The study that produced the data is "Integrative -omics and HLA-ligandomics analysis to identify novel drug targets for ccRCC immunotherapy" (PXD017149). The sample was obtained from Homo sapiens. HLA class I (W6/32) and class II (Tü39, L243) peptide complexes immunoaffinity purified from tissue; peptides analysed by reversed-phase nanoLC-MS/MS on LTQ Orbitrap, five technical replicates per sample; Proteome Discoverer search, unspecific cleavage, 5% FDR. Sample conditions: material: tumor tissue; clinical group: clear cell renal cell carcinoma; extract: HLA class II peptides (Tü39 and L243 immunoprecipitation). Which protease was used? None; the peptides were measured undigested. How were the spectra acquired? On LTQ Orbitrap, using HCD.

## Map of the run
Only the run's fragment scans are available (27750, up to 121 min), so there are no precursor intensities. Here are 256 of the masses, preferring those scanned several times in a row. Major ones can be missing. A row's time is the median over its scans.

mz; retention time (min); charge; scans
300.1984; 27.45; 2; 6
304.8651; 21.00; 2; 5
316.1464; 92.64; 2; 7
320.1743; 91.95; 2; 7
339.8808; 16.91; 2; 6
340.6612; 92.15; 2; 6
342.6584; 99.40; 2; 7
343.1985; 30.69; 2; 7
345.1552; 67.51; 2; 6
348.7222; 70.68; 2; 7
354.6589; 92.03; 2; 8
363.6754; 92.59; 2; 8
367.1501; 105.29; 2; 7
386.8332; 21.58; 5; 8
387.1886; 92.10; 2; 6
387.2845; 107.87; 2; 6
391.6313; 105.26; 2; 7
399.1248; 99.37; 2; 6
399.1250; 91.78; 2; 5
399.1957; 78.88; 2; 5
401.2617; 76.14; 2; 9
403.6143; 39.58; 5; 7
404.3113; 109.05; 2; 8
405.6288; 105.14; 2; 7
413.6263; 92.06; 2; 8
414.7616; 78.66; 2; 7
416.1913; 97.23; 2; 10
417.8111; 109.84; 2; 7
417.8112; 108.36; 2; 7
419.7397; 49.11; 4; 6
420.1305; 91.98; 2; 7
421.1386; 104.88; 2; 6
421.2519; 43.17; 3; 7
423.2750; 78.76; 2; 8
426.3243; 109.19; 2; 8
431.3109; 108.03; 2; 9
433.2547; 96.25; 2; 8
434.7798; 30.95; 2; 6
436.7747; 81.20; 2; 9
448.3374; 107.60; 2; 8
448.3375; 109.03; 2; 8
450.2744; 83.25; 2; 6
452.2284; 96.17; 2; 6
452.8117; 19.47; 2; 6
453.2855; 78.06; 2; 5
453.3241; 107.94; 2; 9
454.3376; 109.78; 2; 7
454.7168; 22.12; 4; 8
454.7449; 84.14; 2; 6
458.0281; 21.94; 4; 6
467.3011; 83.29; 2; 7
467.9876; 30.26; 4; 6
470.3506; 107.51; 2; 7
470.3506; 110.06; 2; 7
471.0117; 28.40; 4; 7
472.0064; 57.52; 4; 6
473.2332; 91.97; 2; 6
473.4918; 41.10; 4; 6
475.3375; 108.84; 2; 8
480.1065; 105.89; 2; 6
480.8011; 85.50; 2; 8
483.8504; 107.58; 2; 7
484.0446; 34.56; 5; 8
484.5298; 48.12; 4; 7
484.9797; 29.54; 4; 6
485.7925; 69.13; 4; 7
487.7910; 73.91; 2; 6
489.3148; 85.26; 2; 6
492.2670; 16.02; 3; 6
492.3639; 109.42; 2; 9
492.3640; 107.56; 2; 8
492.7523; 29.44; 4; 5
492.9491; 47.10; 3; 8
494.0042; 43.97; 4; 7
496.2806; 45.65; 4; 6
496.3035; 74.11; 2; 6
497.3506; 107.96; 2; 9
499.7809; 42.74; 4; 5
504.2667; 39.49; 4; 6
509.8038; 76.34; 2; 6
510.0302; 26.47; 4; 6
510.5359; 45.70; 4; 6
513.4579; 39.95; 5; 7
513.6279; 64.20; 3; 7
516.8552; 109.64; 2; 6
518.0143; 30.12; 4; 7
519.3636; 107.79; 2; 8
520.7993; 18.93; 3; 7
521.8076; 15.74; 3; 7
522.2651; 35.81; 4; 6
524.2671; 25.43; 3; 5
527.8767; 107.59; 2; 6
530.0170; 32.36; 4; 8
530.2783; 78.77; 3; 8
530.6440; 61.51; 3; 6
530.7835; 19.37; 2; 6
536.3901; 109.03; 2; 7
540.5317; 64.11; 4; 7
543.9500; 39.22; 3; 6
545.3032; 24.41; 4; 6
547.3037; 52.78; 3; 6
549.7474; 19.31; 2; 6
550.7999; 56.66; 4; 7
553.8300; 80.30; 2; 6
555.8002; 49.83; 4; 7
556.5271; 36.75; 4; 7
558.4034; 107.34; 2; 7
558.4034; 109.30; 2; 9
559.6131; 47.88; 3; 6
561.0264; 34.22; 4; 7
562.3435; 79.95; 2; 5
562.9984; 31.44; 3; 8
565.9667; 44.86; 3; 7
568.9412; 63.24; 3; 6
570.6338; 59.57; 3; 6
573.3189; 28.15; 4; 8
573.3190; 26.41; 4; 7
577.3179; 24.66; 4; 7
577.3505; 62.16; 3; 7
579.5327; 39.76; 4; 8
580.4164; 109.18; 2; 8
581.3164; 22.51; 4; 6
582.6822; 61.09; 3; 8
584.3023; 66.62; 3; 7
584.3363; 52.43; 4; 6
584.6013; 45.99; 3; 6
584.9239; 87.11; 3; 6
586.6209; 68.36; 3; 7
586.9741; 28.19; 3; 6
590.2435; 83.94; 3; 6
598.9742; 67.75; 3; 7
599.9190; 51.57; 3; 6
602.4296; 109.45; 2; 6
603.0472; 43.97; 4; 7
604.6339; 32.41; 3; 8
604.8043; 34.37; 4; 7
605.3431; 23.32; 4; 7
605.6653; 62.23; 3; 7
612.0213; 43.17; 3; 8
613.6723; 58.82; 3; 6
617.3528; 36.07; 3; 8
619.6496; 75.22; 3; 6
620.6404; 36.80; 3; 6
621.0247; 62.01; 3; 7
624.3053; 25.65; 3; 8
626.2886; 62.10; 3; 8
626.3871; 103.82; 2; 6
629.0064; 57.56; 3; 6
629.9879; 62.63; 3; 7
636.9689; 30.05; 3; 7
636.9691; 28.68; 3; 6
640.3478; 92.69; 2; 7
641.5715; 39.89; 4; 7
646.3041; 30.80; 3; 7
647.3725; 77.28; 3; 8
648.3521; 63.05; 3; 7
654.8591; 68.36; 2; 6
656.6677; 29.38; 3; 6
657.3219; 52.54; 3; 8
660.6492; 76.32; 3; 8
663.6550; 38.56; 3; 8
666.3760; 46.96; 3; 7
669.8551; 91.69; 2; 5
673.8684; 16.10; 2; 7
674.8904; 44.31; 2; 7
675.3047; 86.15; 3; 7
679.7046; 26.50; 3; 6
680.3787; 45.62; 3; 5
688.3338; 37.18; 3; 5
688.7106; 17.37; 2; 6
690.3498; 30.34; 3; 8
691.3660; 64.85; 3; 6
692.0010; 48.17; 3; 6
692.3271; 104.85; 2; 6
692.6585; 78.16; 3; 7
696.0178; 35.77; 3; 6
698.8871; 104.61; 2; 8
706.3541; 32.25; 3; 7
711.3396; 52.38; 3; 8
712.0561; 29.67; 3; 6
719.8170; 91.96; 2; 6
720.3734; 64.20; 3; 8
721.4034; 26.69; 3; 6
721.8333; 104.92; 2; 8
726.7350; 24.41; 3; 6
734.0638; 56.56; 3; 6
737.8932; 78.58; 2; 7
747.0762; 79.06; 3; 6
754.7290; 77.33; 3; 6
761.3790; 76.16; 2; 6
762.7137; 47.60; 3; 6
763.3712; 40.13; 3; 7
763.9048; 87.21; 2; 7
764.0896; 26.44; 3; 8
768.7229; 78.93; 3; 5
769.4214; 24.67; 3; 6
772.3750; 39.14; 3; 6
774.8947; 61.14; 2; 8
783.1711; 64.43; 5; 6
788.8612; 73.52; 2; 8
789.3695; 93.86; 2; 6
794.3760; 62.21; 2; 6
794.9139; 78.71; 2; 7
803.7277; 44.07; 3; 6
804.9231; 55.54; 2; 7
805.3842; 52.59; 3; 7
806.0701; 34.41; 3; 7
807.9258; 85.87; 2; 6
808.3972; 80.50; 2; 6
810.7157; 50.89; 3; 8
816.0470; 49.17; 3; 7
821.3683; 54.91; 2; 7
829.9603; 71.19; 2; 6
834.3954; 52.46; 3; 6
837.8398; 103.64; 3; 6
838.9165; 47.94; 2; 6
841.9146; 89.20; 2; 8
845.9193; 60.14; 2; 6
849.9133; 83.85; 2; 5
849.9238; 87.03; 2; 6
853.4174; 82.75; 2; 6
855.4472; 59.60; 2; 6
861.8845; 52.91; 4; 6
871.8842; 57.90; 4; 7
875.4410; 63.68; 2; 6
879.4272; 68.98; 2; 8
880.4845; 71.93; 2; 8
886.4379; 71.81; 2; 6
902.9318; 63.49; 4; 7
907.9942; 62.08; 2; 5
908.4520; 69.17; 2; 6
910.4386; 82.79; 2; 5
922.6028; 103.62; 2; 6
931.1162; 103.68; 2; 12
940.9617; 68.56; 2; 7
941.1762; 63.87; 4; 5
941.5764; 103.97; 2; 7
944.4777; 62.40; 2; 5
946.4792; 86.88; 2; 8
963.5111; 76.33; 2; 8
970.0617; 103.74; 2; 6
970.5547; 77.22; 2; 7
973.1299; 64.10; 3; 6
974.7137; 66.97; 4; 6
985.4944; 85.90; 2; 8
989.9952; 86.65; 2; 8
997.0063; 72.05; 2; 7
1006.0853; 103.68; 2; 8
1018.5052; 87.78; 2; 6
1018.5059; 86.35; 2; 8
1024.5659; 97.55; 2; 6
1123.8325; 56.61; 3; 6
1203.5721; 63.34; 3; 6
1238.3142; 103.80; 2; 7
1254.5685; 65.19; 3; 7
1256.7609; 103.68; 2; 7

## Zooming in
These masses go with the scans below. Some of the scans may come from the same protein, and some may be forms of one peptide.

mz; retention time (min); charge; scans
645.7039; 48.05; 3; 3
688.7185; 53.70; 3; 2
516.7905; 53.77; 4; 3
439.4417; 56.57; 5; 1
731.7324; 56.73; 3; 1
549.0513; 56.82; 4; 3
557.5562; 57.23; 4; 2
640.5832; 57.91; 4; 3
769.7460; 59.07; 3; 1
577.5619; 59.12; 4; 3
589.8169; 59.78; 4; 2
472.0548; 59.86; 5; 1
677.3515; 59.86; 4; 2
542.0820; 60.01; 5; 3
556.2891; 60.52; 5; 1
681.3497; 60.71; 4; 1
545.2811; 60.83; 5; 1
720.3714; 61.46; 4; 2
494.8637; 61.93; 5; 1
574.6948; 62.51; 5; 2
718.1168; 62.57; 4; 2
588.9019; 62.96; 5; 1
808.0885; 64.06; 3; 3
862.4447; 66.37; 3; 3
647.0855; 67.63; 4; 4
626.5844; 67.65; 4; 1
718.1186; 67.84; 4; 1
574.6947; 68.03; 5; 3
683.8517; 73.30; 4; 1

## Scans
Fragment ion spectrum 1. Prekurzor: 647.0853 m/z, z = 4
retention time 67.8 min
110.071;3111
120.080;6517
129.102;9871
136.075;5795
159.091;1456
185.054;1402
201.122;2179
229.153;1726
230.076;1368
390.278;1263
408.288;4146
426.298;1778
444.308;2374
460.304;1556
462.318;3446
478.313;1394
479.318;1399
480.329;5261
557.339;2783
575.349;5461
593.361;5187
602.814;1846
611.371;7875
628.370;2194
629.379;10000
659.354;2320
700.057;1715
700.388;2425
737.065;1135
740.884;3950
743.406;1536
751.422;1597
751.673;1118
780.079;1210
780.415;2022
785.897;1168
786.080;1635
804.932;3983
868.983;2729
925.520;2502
Peptide: DNEETFLKKYLYEIARRHPY
Conf.: fairly confident, 90%
Alternative assignments: none found
Source protein: Albumin (ALB, P02768)
Interpreted peaks: 120.080 [imm(F)] | 136.075 [imm(Y)] | 804.932 [y12++] | 740.884 [y11++] | 110.071 [imm(H)] | 868.983 [y13++] | 925.520 [y14++] | 700.388 [y16+++ isotope] | 659.354 [y10++] | 602.814 [y9++] | 700.057 [y16+++] | 786.080 [y18+++] | 230.076 [b2]

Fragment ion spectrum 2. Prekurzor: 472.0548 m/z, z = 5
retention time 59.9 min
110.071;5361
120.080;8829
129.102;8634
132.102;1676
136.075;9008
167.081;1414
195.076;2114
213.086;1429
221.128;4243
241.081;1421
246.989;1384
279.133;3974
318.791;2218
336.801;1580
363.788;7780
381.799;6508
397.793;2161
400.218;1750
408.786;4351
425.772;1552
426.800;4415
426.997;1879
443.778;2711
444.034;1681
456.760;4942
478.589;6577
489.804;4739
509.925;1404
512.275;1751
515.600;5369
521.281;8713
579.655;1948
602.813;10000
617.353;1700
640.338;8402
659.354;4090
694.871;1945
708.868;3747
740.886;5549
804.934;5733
Compared with scan 1, this peptide measures about 229.07 Da lighter. The peaks in common include that scan's y9++, y10++, y11++ and y12++.
Peptide: EETFLKKYLYEIARRHPY
Conf.: confident, 99%
Alternative assignments: none found
Source protein: Albumin (ALB, P02768)
Interpreted peaks: 602.813 [y9++] | 136.075 [imm(Y)] | 120.080 [imm(F)] | 521.281 [y8++] | 804.934 [y12++] | 740.886 [y11++] | 110.071 [imm(H)] | 456.760 [y7++] | 659.354 [y10++] | 279.133 [y2] | 579.655 [y13+++] | 512.275 [y8-H2O++] | 400.218 [y6++] | 617.353 [y14+++] | 241.081 [b2-H2O]

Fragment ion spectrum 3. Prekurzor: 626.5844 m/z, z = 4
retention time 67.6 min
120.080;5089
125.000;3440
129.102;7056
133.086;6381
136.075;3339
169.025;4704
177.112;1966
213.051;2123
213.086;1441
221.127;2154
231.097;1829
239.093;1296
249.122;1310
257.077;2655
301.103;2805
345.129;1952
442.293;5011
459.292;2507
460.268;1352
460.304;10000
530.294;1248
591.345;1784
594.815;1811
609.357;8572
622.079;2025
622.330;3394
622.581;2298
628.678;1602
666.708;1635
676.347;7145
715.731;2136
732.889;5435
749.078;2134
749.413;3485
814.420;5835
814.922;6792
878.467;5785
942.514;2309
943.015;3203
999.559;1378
Compared with scan 2, this peptide measures about 147.07 Da heavier. Moved by the same mass, divided by the ion's charge: scan 2's y7++ to 530.294 (y8++ here), y8++ to 594.815 (y9++ here), y9++ to 676.347 (y10++ here), y10++ to 732.889 (y11++ here), y11++ to 814.420 (y12++ here).
Peptide: EETFLKKYLYEIARRHPYF
Conf.: confident, 99%
Alternative assignments: none found
Source protein: Albumin (ALB, P02768)
Interpreted peaks: 676.347 [y10++] | 814.922 [b13++] | 814.420 [y12++] | 878.467 [y13++] | 732.889 [y11++] | 120.080 [imm(F)] | 749.413 [y17+++ isotope] | 622.330 [precursor-NH3++++] | 136.075 [imm(Y)] | 943.015 [y14++ isotope] | 942.514 [y14++] | 622.581 [precursor-NH3++++ isotope] | 221.127 [internal TF-CO] | 749.078 [y17+++] | 622.079 [precursor-H2O++++] | 231.097 [a2] | 594.815 [y9++] | 628.678 [y14+++] | 249.122 [internal TF] | 530.294 [y8++]

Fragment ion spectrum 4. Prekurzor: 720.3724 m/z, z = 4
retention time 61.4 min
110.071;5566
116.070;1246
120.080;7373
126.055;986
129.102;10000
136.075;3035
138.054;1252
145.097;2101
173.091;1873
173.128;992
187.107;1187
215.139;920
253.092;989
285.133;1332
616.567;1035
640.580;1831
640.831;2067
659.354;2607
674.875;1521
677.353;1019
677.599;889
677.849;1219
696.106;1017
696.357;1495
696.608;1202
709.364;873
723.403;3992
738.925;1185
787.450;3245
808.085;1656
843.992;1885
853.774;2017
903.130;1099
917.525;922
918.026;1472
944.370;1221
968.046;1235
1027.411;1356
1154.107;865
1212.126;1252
Peptide: TAFHDNEETFLKKYLYEIARRHP
Conf.: confident, 99%
Alternative assignments: none found
Source protein: Albumin (ALB, P02768)
Interpreted peaks: 120.080 [imm(F)] | 110.071 [imm(H)] | 723.403 [y11++] | 787.450 [y12++] | 136.075 [imm(Y)] | 659.354 [y10++] | 145.097 [a2] | 640.831 [y20++++ isotope] | 853.774 [y20+++] | 843.992 [y13++] | 173.091 [b2] | 640.580 [y20++++] | 808.085 [y19+++] | 918.026 [y14++ isotope] | 1027.411 [b9-H2O] | 285.133 [internal FH] | 116.070 [y1] | 968.046 [y15++] | 944.370 [b8] | 677.849 [y21++++ 2nd isotope] | 677.353 [y21++++] | 253.092 [internal HD] | 917.525 [y14++] | 677.599 [y21++++ isotope] | 1154.107 [y18++]

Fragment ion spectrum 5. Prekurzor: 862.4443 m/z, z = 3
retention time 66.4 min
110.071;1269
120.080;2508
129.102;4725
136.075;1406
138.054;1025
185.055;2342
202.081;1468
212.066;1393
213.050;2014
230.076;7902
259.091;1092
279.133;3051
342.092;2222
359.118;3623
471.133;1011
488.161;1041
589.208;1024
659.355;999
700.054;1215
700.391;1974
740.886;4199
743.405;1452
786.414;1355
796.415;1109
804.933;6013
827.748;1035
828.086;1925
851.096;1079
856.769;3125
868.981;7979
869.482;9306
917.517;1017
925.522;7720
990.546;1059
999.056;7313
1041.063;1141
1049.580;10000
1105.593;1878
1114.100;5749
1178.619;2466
The same neutral mass as scan 1, at another charge. Recurring here: scan 1's b2, y10++, y11++, y12++, y13++ and y14++.
Peptide: DNEETFLKKYLYEIARRHPY
Conf.: confident, 99%
Alternative assignments: none found
Source protein: Albumin (ALB, P02768)
Interpreted peaks: 1049.580 [y16++] | 869.482 [y13++ isotope] | 868.981 [y13++] | 230.076 [b2] | 925.522 [y14++] | 999.056 [y15++] | 804.933 [y12++] | 1114.100 [y17++] | 740.886 [y11++] | 359.118 [b3] | 856.769 [precursor-NH3+++] | 279.133 [y2] | 120.080 [imm(F)] | 1178.619 [y18++] | 342.092 [b3-NH3] | 213.050 [b2-NH3] | 1105.593 [y17-NH3++] | 202.081 [a2] | 136.075 [imm(Y)] | 212.066 [b2-H2O] | 110.071 [imm(H)] | 1041.063 [y16-NH3++] | 796.415 [y12-NH3++] | 259.091 [internal EE] | 990.546 [y15-NH3++] | 488.161 [b4] | 589.208 [b5] | 471.133 [b4-NH3] | 659.355 [y10++]

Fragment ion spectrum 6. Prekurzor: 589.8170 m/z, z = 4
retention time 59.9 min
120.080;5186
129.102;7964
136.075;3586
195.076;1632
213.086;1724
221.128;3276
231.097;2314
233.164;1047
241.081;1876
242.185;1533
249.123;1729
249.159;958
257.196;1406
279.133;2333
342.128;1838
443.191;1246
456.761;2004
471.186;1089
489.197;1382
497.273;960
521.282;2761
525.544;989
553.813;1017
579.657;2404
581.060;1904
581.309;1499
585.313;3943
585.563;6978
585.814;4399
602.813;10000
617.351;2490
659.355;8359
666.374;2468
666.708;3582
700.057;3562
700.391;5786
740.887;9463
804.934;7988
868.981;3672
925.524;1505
The same neutral mass as scan 2, at another charge and at about the same time. Recurring here: scan 2's y7++, y8++, y9++, y10++, y11++, y12++, y13+++ and y14+++.
Peptide: EETFLKKYLYEIARRHPY
Conf.: confident, 99%
Alternative assignments: none found
Source protein: Albumin (ALB, P02768)
Interpreted peaks: 602.813 [y9++] | 740.887 [y11++] | 659.355 [y10++] | 804.934 [y12++] | 585.563 [precursor-NH3++++] | 700.391 [y16+++ isotope] | 120.080 [imm(F)] | 585.814 [precursor-NH3++++ isotope] | 585.313 [precursor-H2O++++] | 868.981 [y13++] | 136.075 [imm(Y)] | 666.708 [y15+++ isotope] | 700.057 [y16+++] | 221.128 [internal TF-CO] | 521.282 [y8++] | 617.351 [y14+++] | 666.374 [y15+++] | 579.657 [y13+++] | 279.133 [y2] | 231.097 [a2] | 456.761 [y7++] | 241.081 [b2-H2O] | 342.128 [b3-H2O] | 249.123 [internal TF] | 242.185 [internal LK] | 925.524 [y14++] | 257.196 [internal KK] | 489.197 [b4-H2O]

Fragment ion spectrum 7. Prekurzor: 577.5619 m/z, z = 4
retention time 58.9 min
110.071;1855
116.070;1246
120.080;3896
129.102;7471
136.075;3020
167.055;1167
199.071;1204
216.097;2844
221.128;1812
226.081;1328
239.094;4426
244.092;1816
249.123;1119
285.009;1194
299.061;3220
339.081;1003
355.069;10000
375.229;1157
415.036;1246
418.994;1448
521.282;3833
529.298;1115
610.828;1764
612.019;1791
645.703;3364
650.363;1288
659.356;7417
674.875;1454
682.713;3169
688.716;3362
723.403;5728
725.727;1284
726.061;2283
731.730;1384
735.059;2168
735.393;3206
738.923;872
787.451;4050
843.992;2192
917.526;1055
Compared with scan 4, the neutral mass is about 571.24 Da lighter. The peaks in common include that scan's y1, y10++, y11++, y12++, y13++ and y14++.
Peptide: NEETFLKKYLYEIARRHP
Conf.: confident, 99%
Alternative assignments: none found
Source protein: Albumin (ALB, P02768)
Interpreted peaks: 659.356 [y10++] | 723.403 [y11++] | 787.451 [y12++] | 120.080 [imm(F)] | 521.282 [y8++] | 645.703 [y15+++] | 688.716 [y16+++] | 136.075 [imm(Y)] | 216.097 [a2] | 843.992 [y13++] | 110.071 [imm(H)] | 244.092 [b2] | 221.128 [internal TF-CO] | 612.019 [y14+++] | 731.730 [y17+++] | 226.081 [b2-H2O] | 116.070 [y1] | 375.229 [y6++] | 249.123 [internal TF] | 917.526 [y14++]

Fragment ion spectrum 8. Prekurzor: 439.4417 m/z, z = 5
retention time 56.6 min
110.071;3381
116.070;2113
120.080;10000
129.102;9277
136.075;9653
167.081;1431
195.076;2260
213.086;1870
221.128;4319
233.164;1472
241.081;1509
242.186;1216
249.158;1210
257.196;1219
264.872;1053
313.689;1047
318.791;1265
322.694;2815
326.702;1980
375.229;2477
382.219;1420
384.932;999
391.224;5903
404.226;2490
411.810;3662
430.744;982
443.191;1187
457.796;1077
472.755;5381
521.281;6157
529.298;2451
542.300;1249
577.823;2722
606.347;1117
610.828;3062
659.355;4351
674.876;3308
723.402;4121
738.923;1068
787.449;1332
Relative to scan 7, the neutral mass is about 114.05 Da lighter. The peaks in common include that scan's y1, y6++, y8++, y10++, y11++ and y12++.
Peptide: EETFLKKYLYEIARRHP
Conf.: fairly confident, 90%
Alternative assignments: none found
Source protein: Albumin (ALB, P02768)
Interpreted peaks: 120.080 [imm(F)] | 136.075 [imm(Y)] | 521.281 [y8++] | 659.355 [y10++] | 723.402 [y11++] | 110.071 [imm(H)] | 577.823 [y9++] | 375.229 [y6++] | 116.070 [y1] | 241.081 [b2-H2O] | 787.449 [y12++] | 257.196 [internal KK] | 242.186 [internal LK] | 430.744 [y7-H2O++]

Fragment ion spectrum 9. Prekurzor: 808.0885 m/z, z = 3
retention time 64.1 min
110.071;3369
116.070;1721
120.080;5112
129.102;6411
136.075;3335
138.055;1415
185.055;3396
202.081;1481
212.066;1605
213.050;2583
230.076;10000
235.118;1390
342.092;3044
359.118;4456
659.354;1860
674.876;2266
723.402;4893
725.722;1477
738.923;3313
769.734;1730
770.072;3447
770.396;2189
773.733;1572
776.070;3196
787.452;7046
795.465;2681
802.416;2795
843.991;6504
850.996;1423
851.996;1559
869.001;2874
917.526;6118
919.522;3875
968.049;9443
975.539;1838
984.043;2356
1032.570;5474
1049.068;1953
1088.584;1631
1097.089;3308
Compared with scan 7, the neutral mass is about 115.03 Da heavier. Recurring here: that scan's y1, y10++, y11++, y12++, y13++ and y14++. Moved by the same mass: that scan's b2 to 359.118 (b3 here).
Peptide: DNEETFLKKYLYEIARRHP
Conf.: confident, 99%
Alternative assignments: none found
Source protein: Albumin (ALB, P02768)
Interpreted peaks: 230.076 [b2] | 968.049 [y15++] | 787.452 [y12++] | 843.991 [y13++] | 917.526 [y14++] | 1032.570 [y16++] | 120.080 [imm(F)] | 723.402 [y11++] | 359.118 [b3] | 110.071 [imm(H)] | 136.075 [imm(Y)] | 1097.089 [y17++] | 342.092 [b3-NH3] | 802.416 [precursor-NH3+++] | 213.050 [b2-NH3] | 659.354 [y10++] | 116.070 [y1] | 1088.584 [y17-NH3++] | 212.066 [b2-H2O] | 202.081 [a2] | 235.118 [y2-H2O]

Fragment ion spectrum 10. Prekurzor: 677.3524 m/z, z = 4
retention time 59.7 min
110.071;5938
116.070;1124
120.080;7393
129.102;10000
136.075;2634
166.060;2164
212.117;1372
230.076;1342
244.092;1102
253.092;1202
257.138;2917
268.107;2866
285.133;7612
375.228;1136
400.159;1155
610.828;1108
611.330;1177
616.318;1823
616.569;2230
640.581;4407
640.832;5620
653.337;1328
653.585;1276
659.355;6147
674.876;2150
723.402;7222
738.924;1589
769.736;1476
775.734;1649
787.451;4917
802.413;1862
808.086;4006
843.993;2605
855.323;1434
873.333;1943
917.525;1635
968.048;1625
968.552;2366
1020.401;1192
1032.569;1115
Against scan 4, the neutral mass is about 172.08 Da lighter. Recurring here: scan 4's y10++, y11++, y12++, y13++, y14++, y15++, y19+++ and y20++++.
Peptide: FHDNEETFLKKYLYEIARRHP
Conf.: confident, 99%
Alternative assignments: none found
Source protein: Albumin (ALB, P02768)
Interpreted peaks: 285.133 [b2] | 120.080 [imm(F)] | 723.402 [y11++] | 659.355 [y10++] | 110.071 [imm(H)] | 640.832 [y20++++ isotope] | 787.451 [y12++] | 640.581 [y20++++] | 808.086 [y19+++] | 257.138 [a2] | 136.075 [imm(Y)] | 843.993 [y13++] | 968.552 [y15++ isotope] | 873.333 [b7] | 917.525 [y14++] | 968.048 [y15++] | 855.323 [b7-H2O] | 230.076 [internal DN] | 253.092 [internal HD] | 1020.401 [b8] | 400.159 [b3] | 375.228 [y6++] | 116.070 [y1] | 1032.569 [y16++] | 244.092 [internal NE]

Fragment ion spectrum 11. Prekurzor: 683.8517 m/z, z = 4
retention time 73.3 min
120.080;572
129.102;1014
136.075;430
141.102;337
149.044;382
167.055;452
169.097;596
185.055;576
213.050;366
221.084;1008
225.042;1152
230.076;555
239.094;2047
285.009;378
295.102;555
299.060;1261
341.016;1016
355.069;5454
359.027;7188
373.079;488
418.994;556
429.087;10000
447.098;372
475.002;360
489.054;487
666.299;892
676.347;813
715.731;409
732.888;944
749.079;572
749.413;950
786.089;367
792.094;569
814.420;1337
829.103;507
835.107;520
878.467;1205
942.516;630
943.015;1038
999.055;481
Relative to scan 1, the neutral mass is about 147.07 Da heavier. Shared peaks include that scan's b2. Shifted by that mass, divided by the ion's charge: scan 1's y9++ to 676.347 (y10++ here), y10++ to 732.888 (y11++ here), y11++ to 814.420 (y12++ here), y12++ to 878.467 (y13++ here), y13++ to 942.516 (y14++ here).
Peptide: DNEETFLKKYLYEIARRHPYF
Conf.: fairly confident, 90%
Alternative assignments: none found
Source protein: Albumin (ALB, P02768)
Interpreted peaks: 814.420 [y12++] | 878.467 [y13++] | 943.015 [y14++ isotope] | 749.413 [y17+++ isotope] | 732.888 [y11++] | 676.347 [y10++] | 942.516 [y14++] | 120.080 [imm(F)] | 749.079 [y17+++] | 792.094 [y18+++] | 230.076 [b2] | 835.107 [y19+++] | 999.055 [y15++] | 136.075 [imm(Y)] | 213.050 [b2-NH3]

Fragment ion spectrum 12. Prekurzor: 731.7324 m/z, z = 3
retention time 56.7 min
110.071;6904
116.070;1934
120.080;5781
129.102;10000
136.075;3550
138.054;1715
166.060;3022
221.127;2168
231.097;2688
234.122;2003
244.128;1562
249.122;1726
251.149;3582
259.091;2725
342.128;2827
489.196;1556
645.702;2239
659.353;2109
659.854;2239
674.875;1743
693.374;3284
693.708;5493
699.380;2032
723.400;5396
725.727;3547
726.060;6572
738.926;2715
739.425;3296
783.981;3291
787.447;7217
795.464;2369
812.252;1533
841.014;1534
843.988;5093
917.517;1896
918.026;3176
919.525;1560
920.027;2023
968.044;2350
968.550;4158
Same neutral mass as scan 8, in a different charge state and at about the same time. The peaks in common include that scan's y1, y10++, y11++ and y12++.
Peptide: EETFLKKYLYEIARRHP
Conf.: fairly confident, 90%
Alternative assignments: none found
Source protein: Albumin (ALB, P02768)
Interpreted peaks: 787.447 [y12++] | 110.071 [imm(H)] | 726.060 [precursor-H2O+++ isotope] | 120.080 [imm(F)] | 723.400 [y11++] | 843.988 [y13++] | 968.550 [y15++ isotope] | 136.075 [imm(Y)] | 725.727 [precursor-H2O+++] | 918.026 [y14++ isotope] | 342.128 [b3-H2O] | 259.091 [b2] | 231.097 [a2] | 968.044 [y15++] | 645.702 [y15+++] | 659.854 [y10++ isotope] | 221.127 [internal TF-CO] | 659.353 [y10++] | 116.070 [y1] | 917.517 [y14++] | 249.122 [internal TF] | 489.196 [b4-H2O]

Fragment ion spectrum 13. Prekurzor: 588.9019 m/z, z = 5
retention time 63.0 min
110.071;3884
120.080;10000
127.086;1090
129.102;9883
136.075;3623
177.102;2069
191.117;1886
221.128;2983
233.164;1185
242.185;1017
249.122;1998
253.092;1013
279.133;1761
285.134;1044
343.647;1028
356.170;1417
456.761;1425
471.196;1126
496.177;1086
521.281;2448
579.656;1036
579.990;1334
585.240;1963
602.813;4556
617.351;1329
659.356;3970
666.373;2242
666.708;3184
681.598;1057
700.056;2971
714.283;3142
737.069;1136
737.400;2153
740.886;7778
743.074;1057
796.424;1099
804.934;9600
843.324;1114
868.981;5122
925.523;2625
Compared with scan 1, this peptide measures about 355.16 Da heavier. Recurring here: that scan's y9++, y10++, y11++, y12++, y13++, y14++ and y16+++. Moved by the same mass: scan 1's b2 to 585.240 (b5 here).
Peptide: AFHDNEETFLKKYLYEIARRHPY
Conf.: confident, 99%
Alternative assignments: none found
Source protein: Albumin (ALB, P02768)
Interpreted peaks: 120.080 [imm(F)] | 804.934 [y12++] | 740.886 [y11++] | 868.981 [y13++] | 602.813 [y9++] | 659.356 [y10++] | 110.071 [imm(H)] | 136.075 [imm(Y)] | 666.708 [y15+++ isotope] | 714.283 [b6] | 221.128 [internal TF-CO] | 700.056 [y16+++] | 925.523 [y14++] | 521.281 [y8++] | 666.373 [y15+++] | 249.122 [internal TF] | 585.240 [b5] | 191.117 [a2] | 279.133 [y2] | 456.761 [y7++] | 356.170 [b3] | 579.990 [y13+++ isotope] | 617.351 [y14+++] | 471.196 [b4] | 843.324 [b7] | 796.424 [y12-NH3++] | 496.177 [internal HDNE] | 743.074 [y17+++] | 285.134 [internal FH] | 579.656 [y13+++] | 242.185 [internal LK] | 253.092 [internal HD]

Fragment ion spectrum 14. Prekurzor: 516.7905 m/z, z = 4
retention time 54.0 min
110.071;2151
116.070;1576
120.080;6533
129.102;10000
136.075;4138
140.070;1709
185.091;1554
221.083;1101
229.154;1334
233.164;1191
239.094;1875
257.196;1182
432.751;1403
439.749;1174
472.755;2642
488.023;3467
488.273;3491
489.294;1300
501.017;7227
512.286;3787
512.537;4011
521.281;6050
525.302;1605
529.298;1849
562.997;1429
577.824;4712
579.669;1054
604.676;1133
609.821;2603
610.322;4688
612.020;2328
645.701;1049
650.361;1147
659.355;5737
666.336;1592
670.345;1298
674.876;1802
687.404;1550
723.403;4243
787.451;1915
Compared with scan 8, this peptide measures about 129.04 Da lighter. Shared peaks include that scan's y1, y8++, y9++, y10++, y11++ and y12++.
Peptide: ETFLKKYLYEIARRHP
Conf.: confident, 99%
Alternative assignments: none found
Source protein: Albumin (ALB, P02768)
Interpreted peaks: 120.080 [imm(F)] | 521.281 [y8++] | 659.355 [y10++] | 577.824 [y9++] | 723.403 [y11++] | 136.075 [imm(Y)] | 512.537 [precursor-NH3++++] | 512.286 [precursor-H2O++++] | 612.020 [y14+++] | 110.071 [imm(H)] | 787.451 [y12++] | 525.302 [y12+++] | 116.070 [y1] | 562.997 [y13+++] | 257.196 [internal KK] | 439.749 [y7++] | 650.361 [b15+++] | 604.676 [b14+++] | 645.701 [y15+++]

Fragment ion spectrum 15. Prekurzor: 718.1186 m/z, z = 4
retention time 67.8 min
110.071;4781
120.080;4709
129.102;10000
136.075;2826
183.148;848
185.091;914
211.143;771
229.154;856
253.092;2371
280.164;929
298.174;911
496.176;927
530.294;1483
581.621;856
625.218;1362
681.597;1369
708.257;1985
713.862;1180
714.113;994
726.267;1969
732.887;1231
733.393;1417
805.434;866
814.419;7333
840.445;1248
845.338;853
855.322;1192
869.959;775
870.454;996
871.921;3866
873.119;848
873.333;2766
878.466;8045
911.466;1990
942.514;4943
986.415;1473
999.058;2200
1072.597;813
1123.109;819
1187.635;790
Relative to scan 11, the neutral mass is about 137.07 Da heavier. Shared peaks include scan 11's y11++, y12++, y13++, y14++ and y15++.
Peptide: HDNEETFLKKYLYEIARRHPYF
Conf.: confident, 99%
Alternative assignments: none found
Source protein: Albumin (ALB, P02768)
Interpreted peaks: 878.466 [y13++] | 814.419 [y12++] | 942.514 [y14++] | 110.071 [imm(H)] | 120.080 [imm(F)] | 136.075 [imm(Y)] | 873.333 [b7] | 253.092 [b2] | 999.058 [y15++] | 911.466 [y21+++] | 708.257 [b6-H2O] | 726.267 [b6] | 530.294 [y8++] | 986.415 [b8] | 733.393 [y11++ isotope] | 625.218 [b5] | 732.887 [y11++] | 855.322 [b7-H2O] | 713.862 [precursor-NH3++++] | 870.454 [y13-NH3++ isotope] | 714.113 [precursor-NH3++++ isotope] | 496.176 [b4] | 845.338 [a7] | 873.119 [y20+++] | 1123.109 [y17++] | 1072.597 [y16++] | 1187.635 [y18++] | 869.959 [y13-NH3++]

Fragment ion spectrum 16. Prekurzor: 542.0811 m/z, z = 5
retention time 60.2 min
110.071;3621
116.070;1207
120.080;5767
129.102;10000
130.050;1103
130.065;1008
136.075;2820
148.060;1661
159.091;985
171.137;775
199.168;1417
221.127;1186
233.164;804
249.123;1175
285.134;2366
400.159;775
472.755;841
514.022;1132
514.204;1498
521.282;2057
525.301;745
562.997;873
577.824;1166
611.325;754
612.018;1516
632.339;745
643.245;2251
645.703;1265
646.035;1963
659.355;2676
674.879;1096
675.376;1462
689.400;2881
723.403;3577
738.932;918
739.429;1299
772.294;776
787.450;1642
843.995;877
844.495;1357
Same neutral mass as scan 10, at another charge. Recurring here: that scan's b2, b3, y1, y10++, y11++, y12++ and y13++.
Peptide: FHDNEETFLKKYLYEIARRHP
Conf.: confident, 99%
Alternative assignments: none found
Source protein: Albumin (ALB, P02768)
Interpreted peaks: 120.080 [imm(F)] | 110.071 [imm(H)] | 723.403 [y11++] | 136.075 [imm(Y)] | 659.355 [y10++] | 285.134 [b2] | 643.245 [b5] | 521.282 [y8++] | 646.035 [y15+++ isotope] | 787.450 [y12++] | 612.018 [y14+++] | 514.204 [b4] | 844.495 [y13++ isotope] | 645.703 [y15+++] | 116.070 [y1] | 221.127 [internal TF-CO] | 249.123 [internal TF] | 577.824 [y9++] | 843.995 [y13++] | 562.997 [y13+++] | 772.294 [b6] | 400.159 [b3] | 525.301 [y12+++]

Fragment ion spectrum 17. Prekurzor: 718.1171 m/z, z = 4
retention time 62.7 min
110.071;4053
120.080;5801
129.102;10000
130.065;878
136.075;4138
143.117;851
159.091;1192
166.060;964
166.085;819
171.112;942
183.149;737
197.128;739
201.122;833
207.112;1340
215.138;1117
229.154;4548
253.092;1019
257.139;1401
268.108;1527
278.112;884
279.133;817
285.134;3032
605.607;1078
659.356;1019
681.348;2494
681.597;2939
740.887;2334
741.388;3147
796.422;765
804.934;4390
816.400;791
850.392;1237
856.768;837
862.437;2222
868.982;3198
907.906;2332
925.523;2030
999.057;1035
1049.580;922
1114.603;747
Compared with scan 13, this peptide measures about 71.03 Da lighter. The peaks in common include scan 13's y2, y10++, y11++, y12++, y13++ and y14++. Moved by the same mass: scan 13's b3 to 285.134 (b2 here).
Peptide: FHDNEETFLKKYLYEIARRHPY
Conf.: fairly confident, 90%
Alternative assignments: none found
Source protein: Albumin (ALB, P02768)
Interpreted peaks: 120.080 [imm(F)] | 804.934 [y12++] | 136.075 [imm(Y)] | 110.071 [imm(H)] | 868.982 [y13++] | 741.388 [y11++ isotope] | 285.134 [b2] | 681.597 [y21++++ isotope] | 681.348 [y21++++] | 740.887 [y11++] | 862.437 [y20+++] | 925.523 [y14++] | 257.139 [a2] | 999.057 [y15++] | 253.092 [internal HD] | 659.356 [y10++] | 1049.580 [y16++] | 279.133 [y2] | 796.422 [y12-NH3++]

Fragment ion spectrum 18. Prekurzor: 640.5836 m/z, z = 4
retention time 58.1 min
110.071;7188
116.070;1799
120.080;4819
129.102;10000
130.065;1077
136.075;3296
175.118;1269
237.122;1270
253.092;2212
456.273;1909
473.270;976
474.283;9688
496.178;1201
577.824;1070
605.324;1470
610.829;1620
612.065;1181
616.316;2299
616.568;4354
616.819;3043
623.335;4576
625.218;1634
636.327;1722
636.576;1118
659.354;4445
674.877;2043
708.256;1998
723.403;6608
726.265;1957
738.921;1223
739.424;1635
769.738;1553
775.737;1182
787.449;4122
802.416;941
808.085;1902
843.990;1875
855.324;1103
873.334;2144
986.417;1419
Relative to scan 9, the neutral mass is about 137.06 Da heavier. Recurring here: scan 9's y1, y10++, y11++, y12++ and y13++. Shifted by that mass: that scan's b3 to 496.178 (b4 here).
Peptide: HDNEETFLKKYLYEIARRHP
Conf.: confident, 99%
Alternative assignments: none found
Source protein: Albumin (ALB, P02768)
Interpreted peaks: 110.071 [imm(H)] | 723.403 [y11++] | 120.080 [imm(F)] | 659.354 [y10++] | 787.449 [y12++] | 136.075 [imm(Y)] | 253.092 [b2] | 873.334 [b7] | 708.256 [b6-H2O] | 726.265 [b6] | 808.085 [y19+++] | 843.990 [y13++] | 116.070 [y1] | 636.327 [precursor-NH3++++] | 625.218 [b5] | 769.738 [b18+++] | 986.417 [b8] | 496.178 [b4] | 636.576 [precursor-NH3++++ isotope] | 855.324 [b7-H2O] | 577.824 [y9++]

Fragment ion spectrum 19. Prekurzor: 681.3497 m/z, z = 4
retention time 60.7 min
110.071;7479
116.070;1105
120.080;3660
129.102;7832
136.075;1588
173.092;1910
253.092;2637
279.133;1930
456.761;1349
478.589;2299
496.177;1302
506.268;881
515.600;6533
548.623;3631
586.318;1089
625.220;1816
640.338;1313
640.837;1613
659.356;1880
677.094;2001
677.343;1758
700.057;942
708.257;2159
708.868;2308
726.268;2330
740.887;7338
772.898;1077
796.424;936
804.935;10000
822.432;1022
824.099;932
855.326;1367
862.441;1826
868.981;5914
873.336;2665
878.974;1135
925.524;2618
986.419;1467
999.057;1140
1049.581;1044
Relative to scan 1, this peptide measures about 137.06 Da heavier. Recurring here: scan 1's y10++, y11++, y12++, y13++, y14++ and y16+++.
Peptide: HDNEETFLKKYLYEIARRHPY
Conf.: confident, 99%
Alternative assignments: none found
Source protein: Albumin (ALB, P02768)
Interpreted peaks: 804.935 [y12++] | 110.071 [imm(H)] | 740.887 [y11++] | 868.981 [y13++] | 120.080 [imm(F)] | 873.336 [b7] | 253.092 [b2] | 925.524 [y14++] | 726.268 [b6] | 708.257 [b6-H2O] | 677.094 [precursor-NH3++++] | 279.133 [y2] | 659.356 [y10++] | 862.441 [y20+++] | 625.220 [b5] | 677.343 [precursor-NH3++++ isotope] | 136.075 [imm(Y)] | 986.419 [b8] | 855.326 [b7-H2O] | 456.761 [y7++] | 496.177 [b4] | 999.057 [y15++] | 1049.581 [y16++] | 700.057 [y16+++] | 796.424 [y12-NH3++] | 824.099 [y19+++]

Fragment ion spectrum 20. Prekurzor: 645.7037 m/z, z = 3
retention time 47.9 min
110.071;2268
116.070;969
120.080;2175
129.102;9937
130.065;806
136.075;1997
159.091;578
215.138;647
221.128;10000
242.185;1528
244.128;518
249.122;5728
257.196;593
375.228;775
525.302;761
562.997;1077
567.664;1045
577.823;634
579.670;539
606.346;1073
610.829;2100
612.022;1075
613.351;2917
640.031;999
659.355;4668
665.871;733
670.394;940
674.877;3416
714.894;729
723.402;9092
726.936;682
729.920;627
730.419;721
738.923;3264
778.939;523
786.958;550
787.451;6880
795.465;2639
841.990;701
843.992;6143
Relative to scan 14, this peptide measures about 129.04 Da lighter. The peaks in common include that scan's y1, y9++, y10++, y11++, y12++, y12+++, y13+++ and y14+++. Shifted by that mass, divided by the ion's charge: scan 14's y7++ to 375.228 (y6++ here).
Peptide: TFLKKYLYEIARRHP
Conf.: confident, 99%
Alternative assignments: none found
Source protein: Albumin (ALB, P02768)
Interpreted peaks: 221.128 [a2] | 723.402 [y11++] | 787.451 [y12++] | 843.992 [y13++] | 249.122 [b2] | 659.355 [y10++] | 110.071 [imm(H)] | 120.080 [imm(F)] | 136.075 [imm(Y)] | 242.185 [internal LK] | 562.997 [y13+++] | 612.022 [y14+++] | 640.031 [precursor-NH3+++] | 116.070 [y1] | 375.228 [y6++] | 525.302 [y12+++] | 714.894 [y11-NH3++] | 841.990 [b13++] | 577.823 [y9++] | 257.196 [internal KK] | 778.939 [y12-NH3++]

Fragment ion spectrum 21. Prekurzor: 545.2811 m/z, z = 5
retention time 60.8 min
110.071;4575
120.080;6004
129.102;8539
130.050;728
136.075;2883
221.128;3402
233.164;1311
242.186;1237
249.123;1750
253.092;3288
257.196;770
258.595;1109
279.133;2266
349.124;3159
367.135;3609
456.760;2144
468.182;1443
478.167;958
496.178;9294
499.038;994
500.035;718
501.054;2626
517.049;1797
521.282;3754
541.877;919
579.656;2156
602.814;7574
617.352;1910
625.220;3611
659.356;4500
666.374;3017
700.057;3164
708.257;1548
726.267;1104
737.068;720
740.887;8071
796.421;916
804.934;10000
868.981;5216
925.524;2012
The same neutral mass as scan 19, in a different charge state and at about the same time. Shared peaks include scan 19's y2, y7++, y10++, y11++, y12++, y13++, y14++ and y16+++.
Peptide: HDNEETFLKKYLYEIARRHPY
Conf.: confident, 99%
Alternative assignments: none found
Source protein: Albumin (ALB, P02768)
Interpreted peaks: 804.934 [y12++] | 496.178 [b4] | 740.887 [y11++] | 602.814 [y9++] | 120.080 [imm(F)] | 868.981 [y13++] | 110.071 [imm(H)] | 659.356 [y10++] | 521.282 [y8++] | 625.220 [b5] | 367.135 [b3] | 221.128 [internal TF-CO] | 253.092 [b2] | 700.057 [y16+++] | 349.124 [b3-H2O] | 666.374 [y15+++] | 136.075 [imm(Y)] | 279.133 [y2] | 579.656 [y13+++] | 456.760 [y7++] | 925.524 [y14++] | 617.352 [y14+++] | 249.123 [internal TF] | 708.257 [b6-H2O] | 468.182 [a4] | 242.186 [internal LK] | 726.267 [b6] | 478.167 [b4-H2O] | 541.877 [precursor-NH3^5] | 796.421 [y12-NH3++] | 257.196 [internal KK]

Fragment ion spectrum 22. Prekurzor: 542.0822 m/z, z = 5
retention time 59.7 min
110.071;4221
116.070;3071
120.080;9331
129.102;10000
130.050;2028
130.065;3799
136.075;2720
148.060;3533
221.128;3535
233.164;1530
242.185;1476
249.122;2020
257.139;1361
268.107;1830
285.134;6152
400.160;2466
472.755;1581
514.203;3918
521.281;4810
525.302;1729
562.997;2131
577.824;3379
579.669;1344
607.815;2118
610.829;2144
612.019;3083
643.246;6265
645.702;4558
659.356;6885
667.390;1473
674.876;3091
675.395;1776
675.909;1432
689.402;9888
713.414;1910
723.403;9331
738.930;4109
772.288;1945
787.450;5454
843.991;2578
Same precursor as scan 16 and at about the same time. The peaks in common include that scan's y10++, y11++, y12++, y12+++, y13++, y13+++, y14+++ and y15+++.
Peptide: FHDNEETFLKKYLYEIARRHP
Conf.: confident, 99%
Alternative assignments: none found
Source protein: Albumin (ALB, P02768)
Interpreted peaks: 120.080 [imm(F)] | 723.403 [y11++] | 659.356 [y10++] | 643.246 [b5] | 285.134 [b2] | 787.450 [y12++] | 521.281 [y8++] | 645.702 [y15+++] | 110.071 [imm(H)] | 514.203 [b4] | 221.128 [internal TF-CO] | 577.824 [y9++] | 612.019 [y14+++] | 116.070 [y1] | 136.075 [imm(Y)] | 843.991 [y13++] | 400.160 [b3] | 562.997 [y13+++] | 249.122 [internal TF] | 772.288 [b6] | 525.302 [y12+++] | 242.185 [internal LK] | 257.139 [a2]

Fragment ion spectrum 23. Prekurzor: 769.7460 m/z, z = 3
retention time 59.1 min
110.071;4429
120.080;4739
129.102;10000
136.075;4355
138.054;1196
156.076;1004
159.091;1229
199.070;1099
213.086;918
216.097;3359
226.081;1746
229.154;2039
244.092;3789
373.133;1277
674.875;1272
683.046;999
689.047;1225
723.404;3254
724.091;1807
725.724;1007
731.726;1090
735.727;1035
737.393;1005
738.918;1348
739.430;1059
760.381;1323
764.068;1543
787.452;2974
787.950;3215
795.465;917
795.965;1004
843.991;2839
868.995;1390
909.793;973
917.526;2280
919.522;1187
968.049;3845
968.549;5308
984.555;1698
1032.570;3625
Same neutral mass as scan 7, in a different charge state and at about the same time. Recurring here: scan 7's b2, y11++, y12++, y13++, y14++ and y17+++.
Peptide: NEETFLKKYLYEIARRHP
Conf.: fairly confident, 90%
Alternative assignments: none found
Source protein: Albumin (ALB, P02768)
Interpreted peaks: 968.549 [y15++ isotope] | 120.080 [imm(F)] | 110.071 [imm(H)] | 136.075 [imm(Y)] | 968.049 [y15++] | 244.092 [b2] | 1032.570 [y16++] | 216.097 [a2] | 723.404 [y11++] | 787.950 [y12++ isotope] | 787.452 [y12++] | 843.991 [y13++] | 917.526 [y14++] | 226.081 [b2-H2O] | 764.068 [precursor-NH3+++] | 373.133 [b3] | 731.726 [y17+++]

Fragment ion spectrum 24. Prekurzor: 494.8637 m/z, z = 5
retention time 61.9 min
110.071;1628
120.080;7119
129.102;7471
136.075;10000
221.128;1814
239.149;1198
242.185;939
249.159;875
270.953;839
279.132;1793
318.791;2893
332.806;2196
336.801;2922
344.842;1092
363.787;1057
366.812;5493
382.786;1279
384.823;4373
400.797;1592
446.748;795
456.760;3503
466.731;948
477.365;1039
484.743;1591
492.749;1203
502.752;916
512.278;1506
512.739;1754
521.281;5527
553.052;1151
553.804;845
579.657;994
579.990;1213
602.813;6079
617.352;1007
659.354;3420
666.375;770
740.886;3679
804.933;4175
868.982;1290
Relative to scan 6, the neutral mass is about 114.04 Da heavier. Recurring here: scan 6's y9++, y10++, y11++, y12++, y13++, y13+++, y14+++ and y15+++.
Peptide: NEETFLKKYLYEIARRHPY
Conf.: confident, 99%
Alternative assignments: none found
Source protein: Albumin (ALB, P02768)
Interpreted peaks: 136.075 [imm(Y)] | 120.080 [imm(F)] | 602.813 [y9++] | 521.281 [y8++] | 804.933 [y12++] | 740.886 [y11++] | 456.760 [y7++] | 659.354 [y10++] | 279.132 [y2] | 110.071 [imm(H)] | 512.278 [y8-H2O++] | 868.982 [y13++] | 579.990 [y13+++ isotope] | 617.352 [y14+++] | 579.657 [y13+++] | 242.185 [internal LK] | 666.375 [y15+++]

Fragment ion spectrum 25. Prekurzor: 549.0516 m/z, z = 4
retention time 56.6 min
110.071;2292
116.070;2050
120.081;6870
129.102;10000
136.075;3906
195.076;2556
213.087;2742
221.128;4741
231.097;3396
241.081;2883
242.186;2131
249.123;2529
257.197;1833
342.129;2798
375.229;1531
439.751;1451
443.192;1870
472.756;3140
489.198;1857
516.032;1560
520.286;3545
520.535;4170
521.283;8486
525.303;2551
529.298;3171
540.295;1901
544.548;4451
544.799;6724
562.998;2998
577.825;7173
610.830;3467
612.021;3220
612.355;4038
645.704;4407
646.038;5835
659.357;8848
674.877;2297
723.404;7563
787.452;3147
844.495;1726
The same neutral mass as scan 12, at another charge and at about the same time. Recurring here: that scan's y1, y10++, y11++, y12++ and y15+++.
Peptide: EETFLKKYLYEIARRHP
Conf.: confident, 99%
Alternative assignments: none found
Source protein: Albumin (ALB, P02768)
Interpreted peaks: 659.357 [y10++] | 521.283 [y8++] | 723.404 [y11++] | 577.825 [y9++] | 120.081 [imm(F)] | 544.799 [precursor-NH3++++] | 646.038 [y15+++ isotope] | 221.128 [internal TF-CO] | 544.548 [precursor-H2O++++] | 645.704 [y15+++] | 612.355 [y14+++ isotope] | 136.075 [imm(Y)] | 231.097 [a2] | 612.021 [y14+++] | 787.452 [y12++] | 562.998 [y13+++] | 241.081 [b2-H2O] | 342.129 [b3-H2O] | 525.303 [y12+++] | 249.123 [internal TF] | 110.071 [imm(H)] | 242.186 [internal LK] | 116.070 [y1] | 489.198 [b4-H2O] | 257.197 [internal KK] | 375.229 [y6++] | 439.751 [y7++]

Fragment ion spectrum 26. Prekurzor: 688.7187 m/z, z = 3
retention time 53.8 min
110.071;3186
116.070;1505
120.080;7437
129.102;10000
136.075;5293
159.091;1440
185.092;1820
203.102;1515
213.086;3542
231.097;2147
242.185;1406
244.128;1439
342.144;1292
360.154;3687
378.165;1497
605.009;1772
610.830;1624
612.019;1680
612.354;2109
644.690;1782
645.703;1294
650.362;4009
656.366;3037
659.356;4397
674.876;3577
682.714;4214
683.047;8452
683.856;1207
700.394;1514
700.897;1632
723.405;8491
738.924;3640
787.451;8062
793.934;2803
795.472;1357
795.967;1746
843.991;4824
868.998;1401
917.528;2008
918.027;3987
The same neutral mass as scan 14, in a different charge state and at about the same time. Shared peaks include scan 14's y1, y10++, y11++, y12++, y14+++ and y15+++.
Peptide: ETFLKKYLYEIARRHP
Conf.: fairly confident, 90%
Alternative assignments: none found
Source protein: Albumin (ALB, P02768)
Interpreted peaks: 723.405 [y11++] | 683.047 [precursor-NH3+++] | 787.451 [y12++] | 120.080 [imm(F)] | 136.075 [imm(Y)] | 843.991 [y13++] | 659.356 [y10++] | 682.714 [precursor-H2O+++] | 918.027 [y14++ isotope] | 360.154 [b3-H2O] | 213.086 [b2-H2O] | 110.071 [imm(H)] | 231.097 [b2] | 612.354 [y14+++ isotope] | 917.528 [y14++] | 612.019 [y14+++] | 203.102 [a2] | 116.070 [y1] | 378.165 [b3] | 242.185 [internal LK] | 645.703 [y15+++]

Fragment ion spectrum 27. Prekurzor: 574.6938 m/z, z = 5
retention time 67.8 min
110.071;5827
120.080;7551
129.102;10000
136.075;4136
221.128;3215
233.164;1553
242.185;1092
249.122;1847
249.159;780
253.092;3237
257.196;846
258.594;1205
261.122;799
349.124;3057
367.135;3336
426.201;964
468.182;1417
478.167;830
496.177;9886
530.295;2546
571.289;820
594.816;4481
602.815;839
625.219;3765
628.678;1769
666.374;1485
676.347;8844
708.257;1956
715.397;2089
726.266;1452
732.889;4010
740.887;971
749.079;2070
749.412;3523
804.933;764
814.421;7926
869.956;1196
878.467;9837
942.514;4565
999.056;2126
Same neutral mass as scan 15, in a different charge state and at about the same time. The peaks in common include scan 15's b5, b6, y8++, y11++, y12++, y13++, y14++ and y15++.
Peptide: HDNEETFLKKYLYEIARRHPYF
Conf.: confident, 99%
Alternative assignments: none found
Source protein: Albumin (ALB, P02768)
Interpreted peaks: 496.177 [b4] | 878.467 [y13++] | 676.347 [y10++] | 814.421 [y12++] | 120.080 [imm(F)] | 110.071 [imm(H)] | 942.514 [y14++] | 594.816 [y9++] | 136.075 [imm(Y)] | 732.889 [y11++] | 625.219 [b5] | 749.412 [y17+++ isotope] | 367.135 [b3] | 253.092 [b2] | 221.128 [internal TF-CO] | 349.124 [b3-H2O] | 530.295 [y8++] | 999.056 [y15++] | 715.397 [y16+++] | 749.079 [y17+++] | 708.257 [b6-H2O] | 249.122 [internal TF] | 628.678 [y14+++] | 666.374 [y15+++] | 726.266 [b6] | 468.182 [a4] | 869.956 [y13-NH3++] | 242.185 [internal LK] | 426.201 [y3] | 257.196 [internal KK] | 478.167 [b4-H2O] | 571.289 [precursor-NH3^5] | 261.122 [internal PY]

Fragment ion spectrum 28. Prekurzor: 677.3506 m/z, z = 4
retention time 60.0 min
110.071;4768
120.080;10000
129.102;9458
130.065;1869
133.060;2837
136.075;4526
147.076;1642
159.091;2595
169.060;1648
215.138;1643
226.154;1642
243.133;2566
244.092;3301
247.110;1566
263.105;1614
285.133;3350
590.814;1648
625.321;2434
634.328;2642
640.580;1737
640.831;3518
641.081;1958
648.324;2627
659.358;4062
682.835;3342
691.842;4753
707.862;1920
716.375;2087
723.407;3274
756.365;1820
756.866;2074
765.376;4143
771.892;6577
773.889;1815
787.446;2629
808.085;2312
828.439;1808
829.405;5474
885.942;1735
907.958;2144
Same neutral mass as scan 22, at another charge and at about the same time. Shared peaks include that scan's b2, y10++, y11++ and y12++.
Peptide: FHDNEETFLKKYLYEIARRHP
Conf.: tentative, 60%
Alternative assignments: none found
Source protein: Albumin (ALB, P02768), if the peptide is right
Interpreted peaks: 120.080 [imm(F)] | 110.071 [imm(H)] | 136.075 [imm(Y)] | 659.358 [y10++] | 640.831 [y20++++ isotope] | 285.133 [b2] | 723.407 [y11++] | 787.446 [y12++] | 808.085 [y19+++] | 641.081 [y20++++ 2nd isotope] | 640.580 [y20++++]

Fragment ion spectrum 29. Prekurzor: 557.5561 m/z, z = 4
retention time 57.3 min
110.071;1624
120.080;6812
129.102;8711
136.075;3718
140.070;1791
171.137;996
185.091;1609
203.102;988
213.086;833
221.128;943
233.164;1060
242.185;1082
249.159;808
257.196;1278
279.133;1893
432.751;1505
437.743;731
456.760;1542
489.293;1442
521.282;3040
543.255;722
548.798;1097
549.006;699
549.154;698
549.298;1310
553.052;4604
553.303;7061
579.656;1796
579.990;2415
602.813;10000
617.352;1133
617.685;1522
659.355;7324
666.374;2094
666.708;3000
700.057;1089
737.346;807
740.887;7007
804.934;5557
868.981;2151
Against scan 2, the neutral mass is about 129.04 Da lighter. The peaks in common include that scan's y7++, y8++, y9++, y10++, y11++, y12++, y13+++ and y14+++.
Peptide: ETFLKKYLYEIARRHPY
Conf.: confident, 99%
Alternative assignments: none found
Source protein: Albumin (ALB, P02768)
Interpreted peaks: 602.813 [y9++] | 659.355 [y10++] | 553.303 [precursor-NH3++++] | 740.887 [y11++] | 120.080 [imm(F)] | 804.934 [y12++] | 553.052 [precursor-H2O++++] | 136.075 [imm(Y)] | 521.282 [y8++] | 666.708 [y15+++ isotope] | 579.990 [y13+++ isotope] | 868.981 [y13++] | 666.374 [y15+++] | 279.133 [y2] | 579.656 [y13+++] | 110.071 [imm(H)] | 456.760 [y7++] | 617.685 [y14+++ isotope] | 257.196 [internal KK] | 617.352 [y14+++] | 700.057 [y16+++] | 242.185 [internal LK] | 203.102 [a2] | 213.086 [b2-H2O]

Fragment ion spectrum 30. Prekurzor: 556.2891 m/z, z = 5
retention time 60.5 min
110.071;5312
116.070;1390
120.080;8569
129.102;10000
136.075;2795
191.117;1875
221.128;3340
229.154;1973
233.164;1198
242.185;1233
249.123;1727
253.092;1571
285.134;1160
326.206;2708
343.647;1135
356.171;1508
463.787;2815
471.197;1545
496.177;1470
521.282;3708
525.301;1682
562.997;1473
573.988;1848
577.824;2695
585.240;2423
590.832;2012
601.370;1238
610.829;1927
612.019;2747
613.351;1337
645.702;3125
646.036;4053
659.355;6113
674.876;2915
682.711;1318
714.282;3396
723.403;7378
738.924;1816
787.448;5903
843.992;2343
Compared with scan 10, this peptide measures about 71.03 Da heavier. The peaks in common include scan 10's y1, y10++, y11++, y12++ and y13++. Shifted by that mass: that scan's b2 to 356.171 (b3 here), b3 to 471.197 (b4 here).
Peptide: AFHDNEETFLKKYLYEIARRHP
Conf.: confident, 99%
Alternative assignments: none found
Source protein: Albumin (ALB, P02768)
Interpreted peaks: 120.080 [imm(F)] | 723.403 [y11++] | 659.355 [y10++] | 787.448 [y12++] | 110.071 [imm(H)] | 646.036 [y15+++ isotope] | 521.282 [y8++] | 714.282 [b6] | 221.128 [internal TF-CO] | 645.702 [y15+++] | 136.075 [imm(Y)] | 612.019 [y14+++] | 577.824 [y9++] | 585.240 [b5] | 843.992 [y13++] | 191.117 [a2] | 249.123 [internal TF] | 525.301 [y12+++] | 253.092 [internal HD] | 471.197 [b4] | 356.171 [b3] | 562.997 [y13+++] | 496.177 [internal HDNE] | 116.070 [y1] | 242.185 [internal LK] | 285.134 [internal FH]

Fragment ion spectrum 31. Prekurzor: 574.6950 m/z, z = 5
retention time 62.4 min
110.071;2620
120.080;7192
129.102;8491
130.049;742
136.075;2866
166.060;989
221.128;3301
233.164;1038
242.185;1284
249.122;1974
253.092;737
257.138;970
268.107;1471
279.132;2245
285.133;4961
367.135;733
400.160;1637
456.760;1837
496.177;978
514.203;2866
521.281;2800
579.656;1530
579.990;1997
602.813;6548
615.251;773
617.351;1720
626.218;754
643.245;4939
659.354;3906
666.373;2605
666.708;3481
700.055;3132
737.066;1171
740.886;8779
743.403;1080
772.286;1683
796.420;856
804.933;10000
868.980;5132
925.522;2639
The same neutral mass as scan 17, in a different charge state and at about the same time. Recurring here: scan 17's b2, y2, y10++, y11++, y12++, y13++ and y14++.
Peptide: FHDNEETFLKKYLYEIARRHPY
Conf.: confident, 99%
Alternative assignments: none found
Source protein: Albumin (ALB, P02768)
Interpreted peaks: 804.933 [y12++] | 740.886 [y11++] | 120.080 [imm(F)] | 602.813 [y9++] | 868.980 [y13++] | 285.133 [b2] | 643.245 [b5] | 659.354 [y10++] | 666.708 [y15+++ isotope] | 221.128 [internal TF-CO] | 700.055 [y16+++] | 136.075 [imm(Y)] | 514.203 [b4] | 521.281 [y8++] | 925.522 [y14++] | 110.071 [imm(H)] | 666.373 [y15+++] | 279.132 [y2] | 579.990 [y13+++ isotope] | 249.122 [internal TF] | 456.760 [y7++] | 617.351 [y14+++] | 772.286 [b6] | 400.160 [b3] | 579.656 [y13+++] | 242.185 [internal LK] | 496.177 [internal HDNE] | 257.138 [a2] | 796.420 [y12-NH3++] | 615.251 [a5] | 626.218 [b5-NH3] | 253.092 [internal HD] | 367.135 [internal HDN]

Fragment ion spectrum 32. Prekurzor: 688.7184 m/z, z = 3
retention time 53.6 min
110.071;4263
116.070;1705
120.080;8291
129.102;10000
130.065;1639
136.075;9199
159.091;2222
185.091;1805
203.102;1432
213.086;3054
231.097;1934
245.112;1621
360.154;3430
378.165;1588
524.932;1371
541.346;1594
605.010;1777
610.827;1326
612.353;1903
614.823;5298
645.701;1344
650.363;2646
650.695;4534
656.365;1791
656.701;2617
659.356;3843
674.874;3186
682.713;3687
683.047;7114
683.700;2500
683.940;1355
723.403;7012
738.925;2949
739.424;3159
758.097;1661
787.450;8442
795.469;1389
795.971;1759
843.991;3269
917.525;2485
Same neutral mass as scan 14, in a different charge state and at about the same time. Recurring here: that scan's y1, y10++, y11++, y12++ and y15+++.
Peptide: ETFLKKYLYEIARRHP
Conf.: fairly confident, 90%
Alternative assignments: none found
Source protein: Albumin (ALB, P02768)
Interpreted peaks: 136.075 [imm(Y)] | 787.450 [y12++] | 120.080 [imm(F)] | 683.047 [precursor-NH3+++] | 723.403 [y11++] | 110.071 [imm(H)] | 659.356 [y10++] | 682.713 [precursor-H2O+++] | 360.154 [b3-H2O] | 843.991 [y13++] | 213.086 [b2-H2O] | 917.525 [y14++] | 231.097 [b2] | 116.070 [y1] | 378.165 [b3] | 203.102 [a2] | 645.701 [y15+++]

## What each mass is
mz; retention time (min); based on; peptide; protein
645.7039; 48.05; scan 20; TFLKKYLYEIARRHP; ALB
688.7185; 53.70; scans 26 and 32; ETFLKKYLYEIARRHP; ALB
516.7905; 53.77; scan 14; ETFLKKYLYEIARRHP; ALB
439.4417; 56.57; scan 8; EETFLKKYLYEIARRHP; ALB
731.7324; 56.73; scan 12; EETFLKKYLYEIARRHP; ALB
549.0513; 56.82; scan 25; EETFLKKYLYEIARRHP; ALB
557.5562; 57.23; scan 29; ETFLKKYLYEIARRHPY; ALB
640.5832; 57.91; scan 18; HDNEETFLKKYLYEIARRHP; ALB
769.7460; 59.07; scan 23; NEETFLKKYLYEIARRHP; ALB
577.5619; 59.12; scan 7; NEETFLKKYLYEIARRHP; ALB
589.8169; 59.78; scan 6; EETFLKKYLYEIARRHPY; ALB
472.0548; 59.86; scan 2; EETFLKKYLYEIARRHPY; ALB
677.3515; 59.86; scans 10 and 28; FHDNEETFLKKYLYEIARRHP; ALB
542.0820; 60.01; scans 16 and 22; FHDNEETFLKKYLYEIARRHP; ALB
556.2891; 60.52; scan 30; AFHDNEETFLKKYLYEIARRHP; ALB
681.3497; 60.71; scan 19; HDNEETFLKKYLYEIARRHPY; ALB
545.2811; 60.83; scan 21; HDNEETFLKKYLYEIARRHPY; ALB
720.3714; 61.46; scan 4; TAFHDNEETFLKKYLYEIARRHP; ALB
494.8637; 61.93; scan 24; NEETFLKKYLYEIARRHPY; ALB
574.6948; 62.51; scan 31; FHDNEETFLKKYLYEIARRHPY; ALB
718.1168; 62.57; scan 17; FHDNEETFLKKYLYEIARRHPY; ALB
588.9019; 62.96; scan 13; AFHDNEETFLKKYLYEIARRHPY; ALB
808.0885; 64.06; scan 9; DNEETFLKKYLYEIARRHP; ALB
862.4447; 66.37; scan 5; DNEETFLKKYLYEIARRHPY; ALB
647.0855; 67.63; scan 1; DNEETFLKKYLYEIARRHPY; ALB
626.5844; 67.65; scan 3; EETFLKKYLYEIARRHPYF; ALB
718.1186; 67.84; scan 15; HDNEETFLKKYLYEIARRHPYF; ALB
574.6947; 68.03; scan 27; HDNEETFLKKYLYEIARRHPYF; ALB
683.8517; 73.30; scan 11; DNEETFLKKYLYEIARRHPYF; ALB

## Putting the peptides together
- Scans 1, 2, 3, 4, 5, 6, 7, 8, 9, 10, 11, 12, 13, 14, 15, 16, 17, 18, 19, 20, 21, 22, 23, 24, 25, 26, 27, 29, 30, 31 and 32: 19 peptides of Albumin (ALB, P02768). These scans cover residues 149-173 of its 609 residues. Scan 28 may belong here too.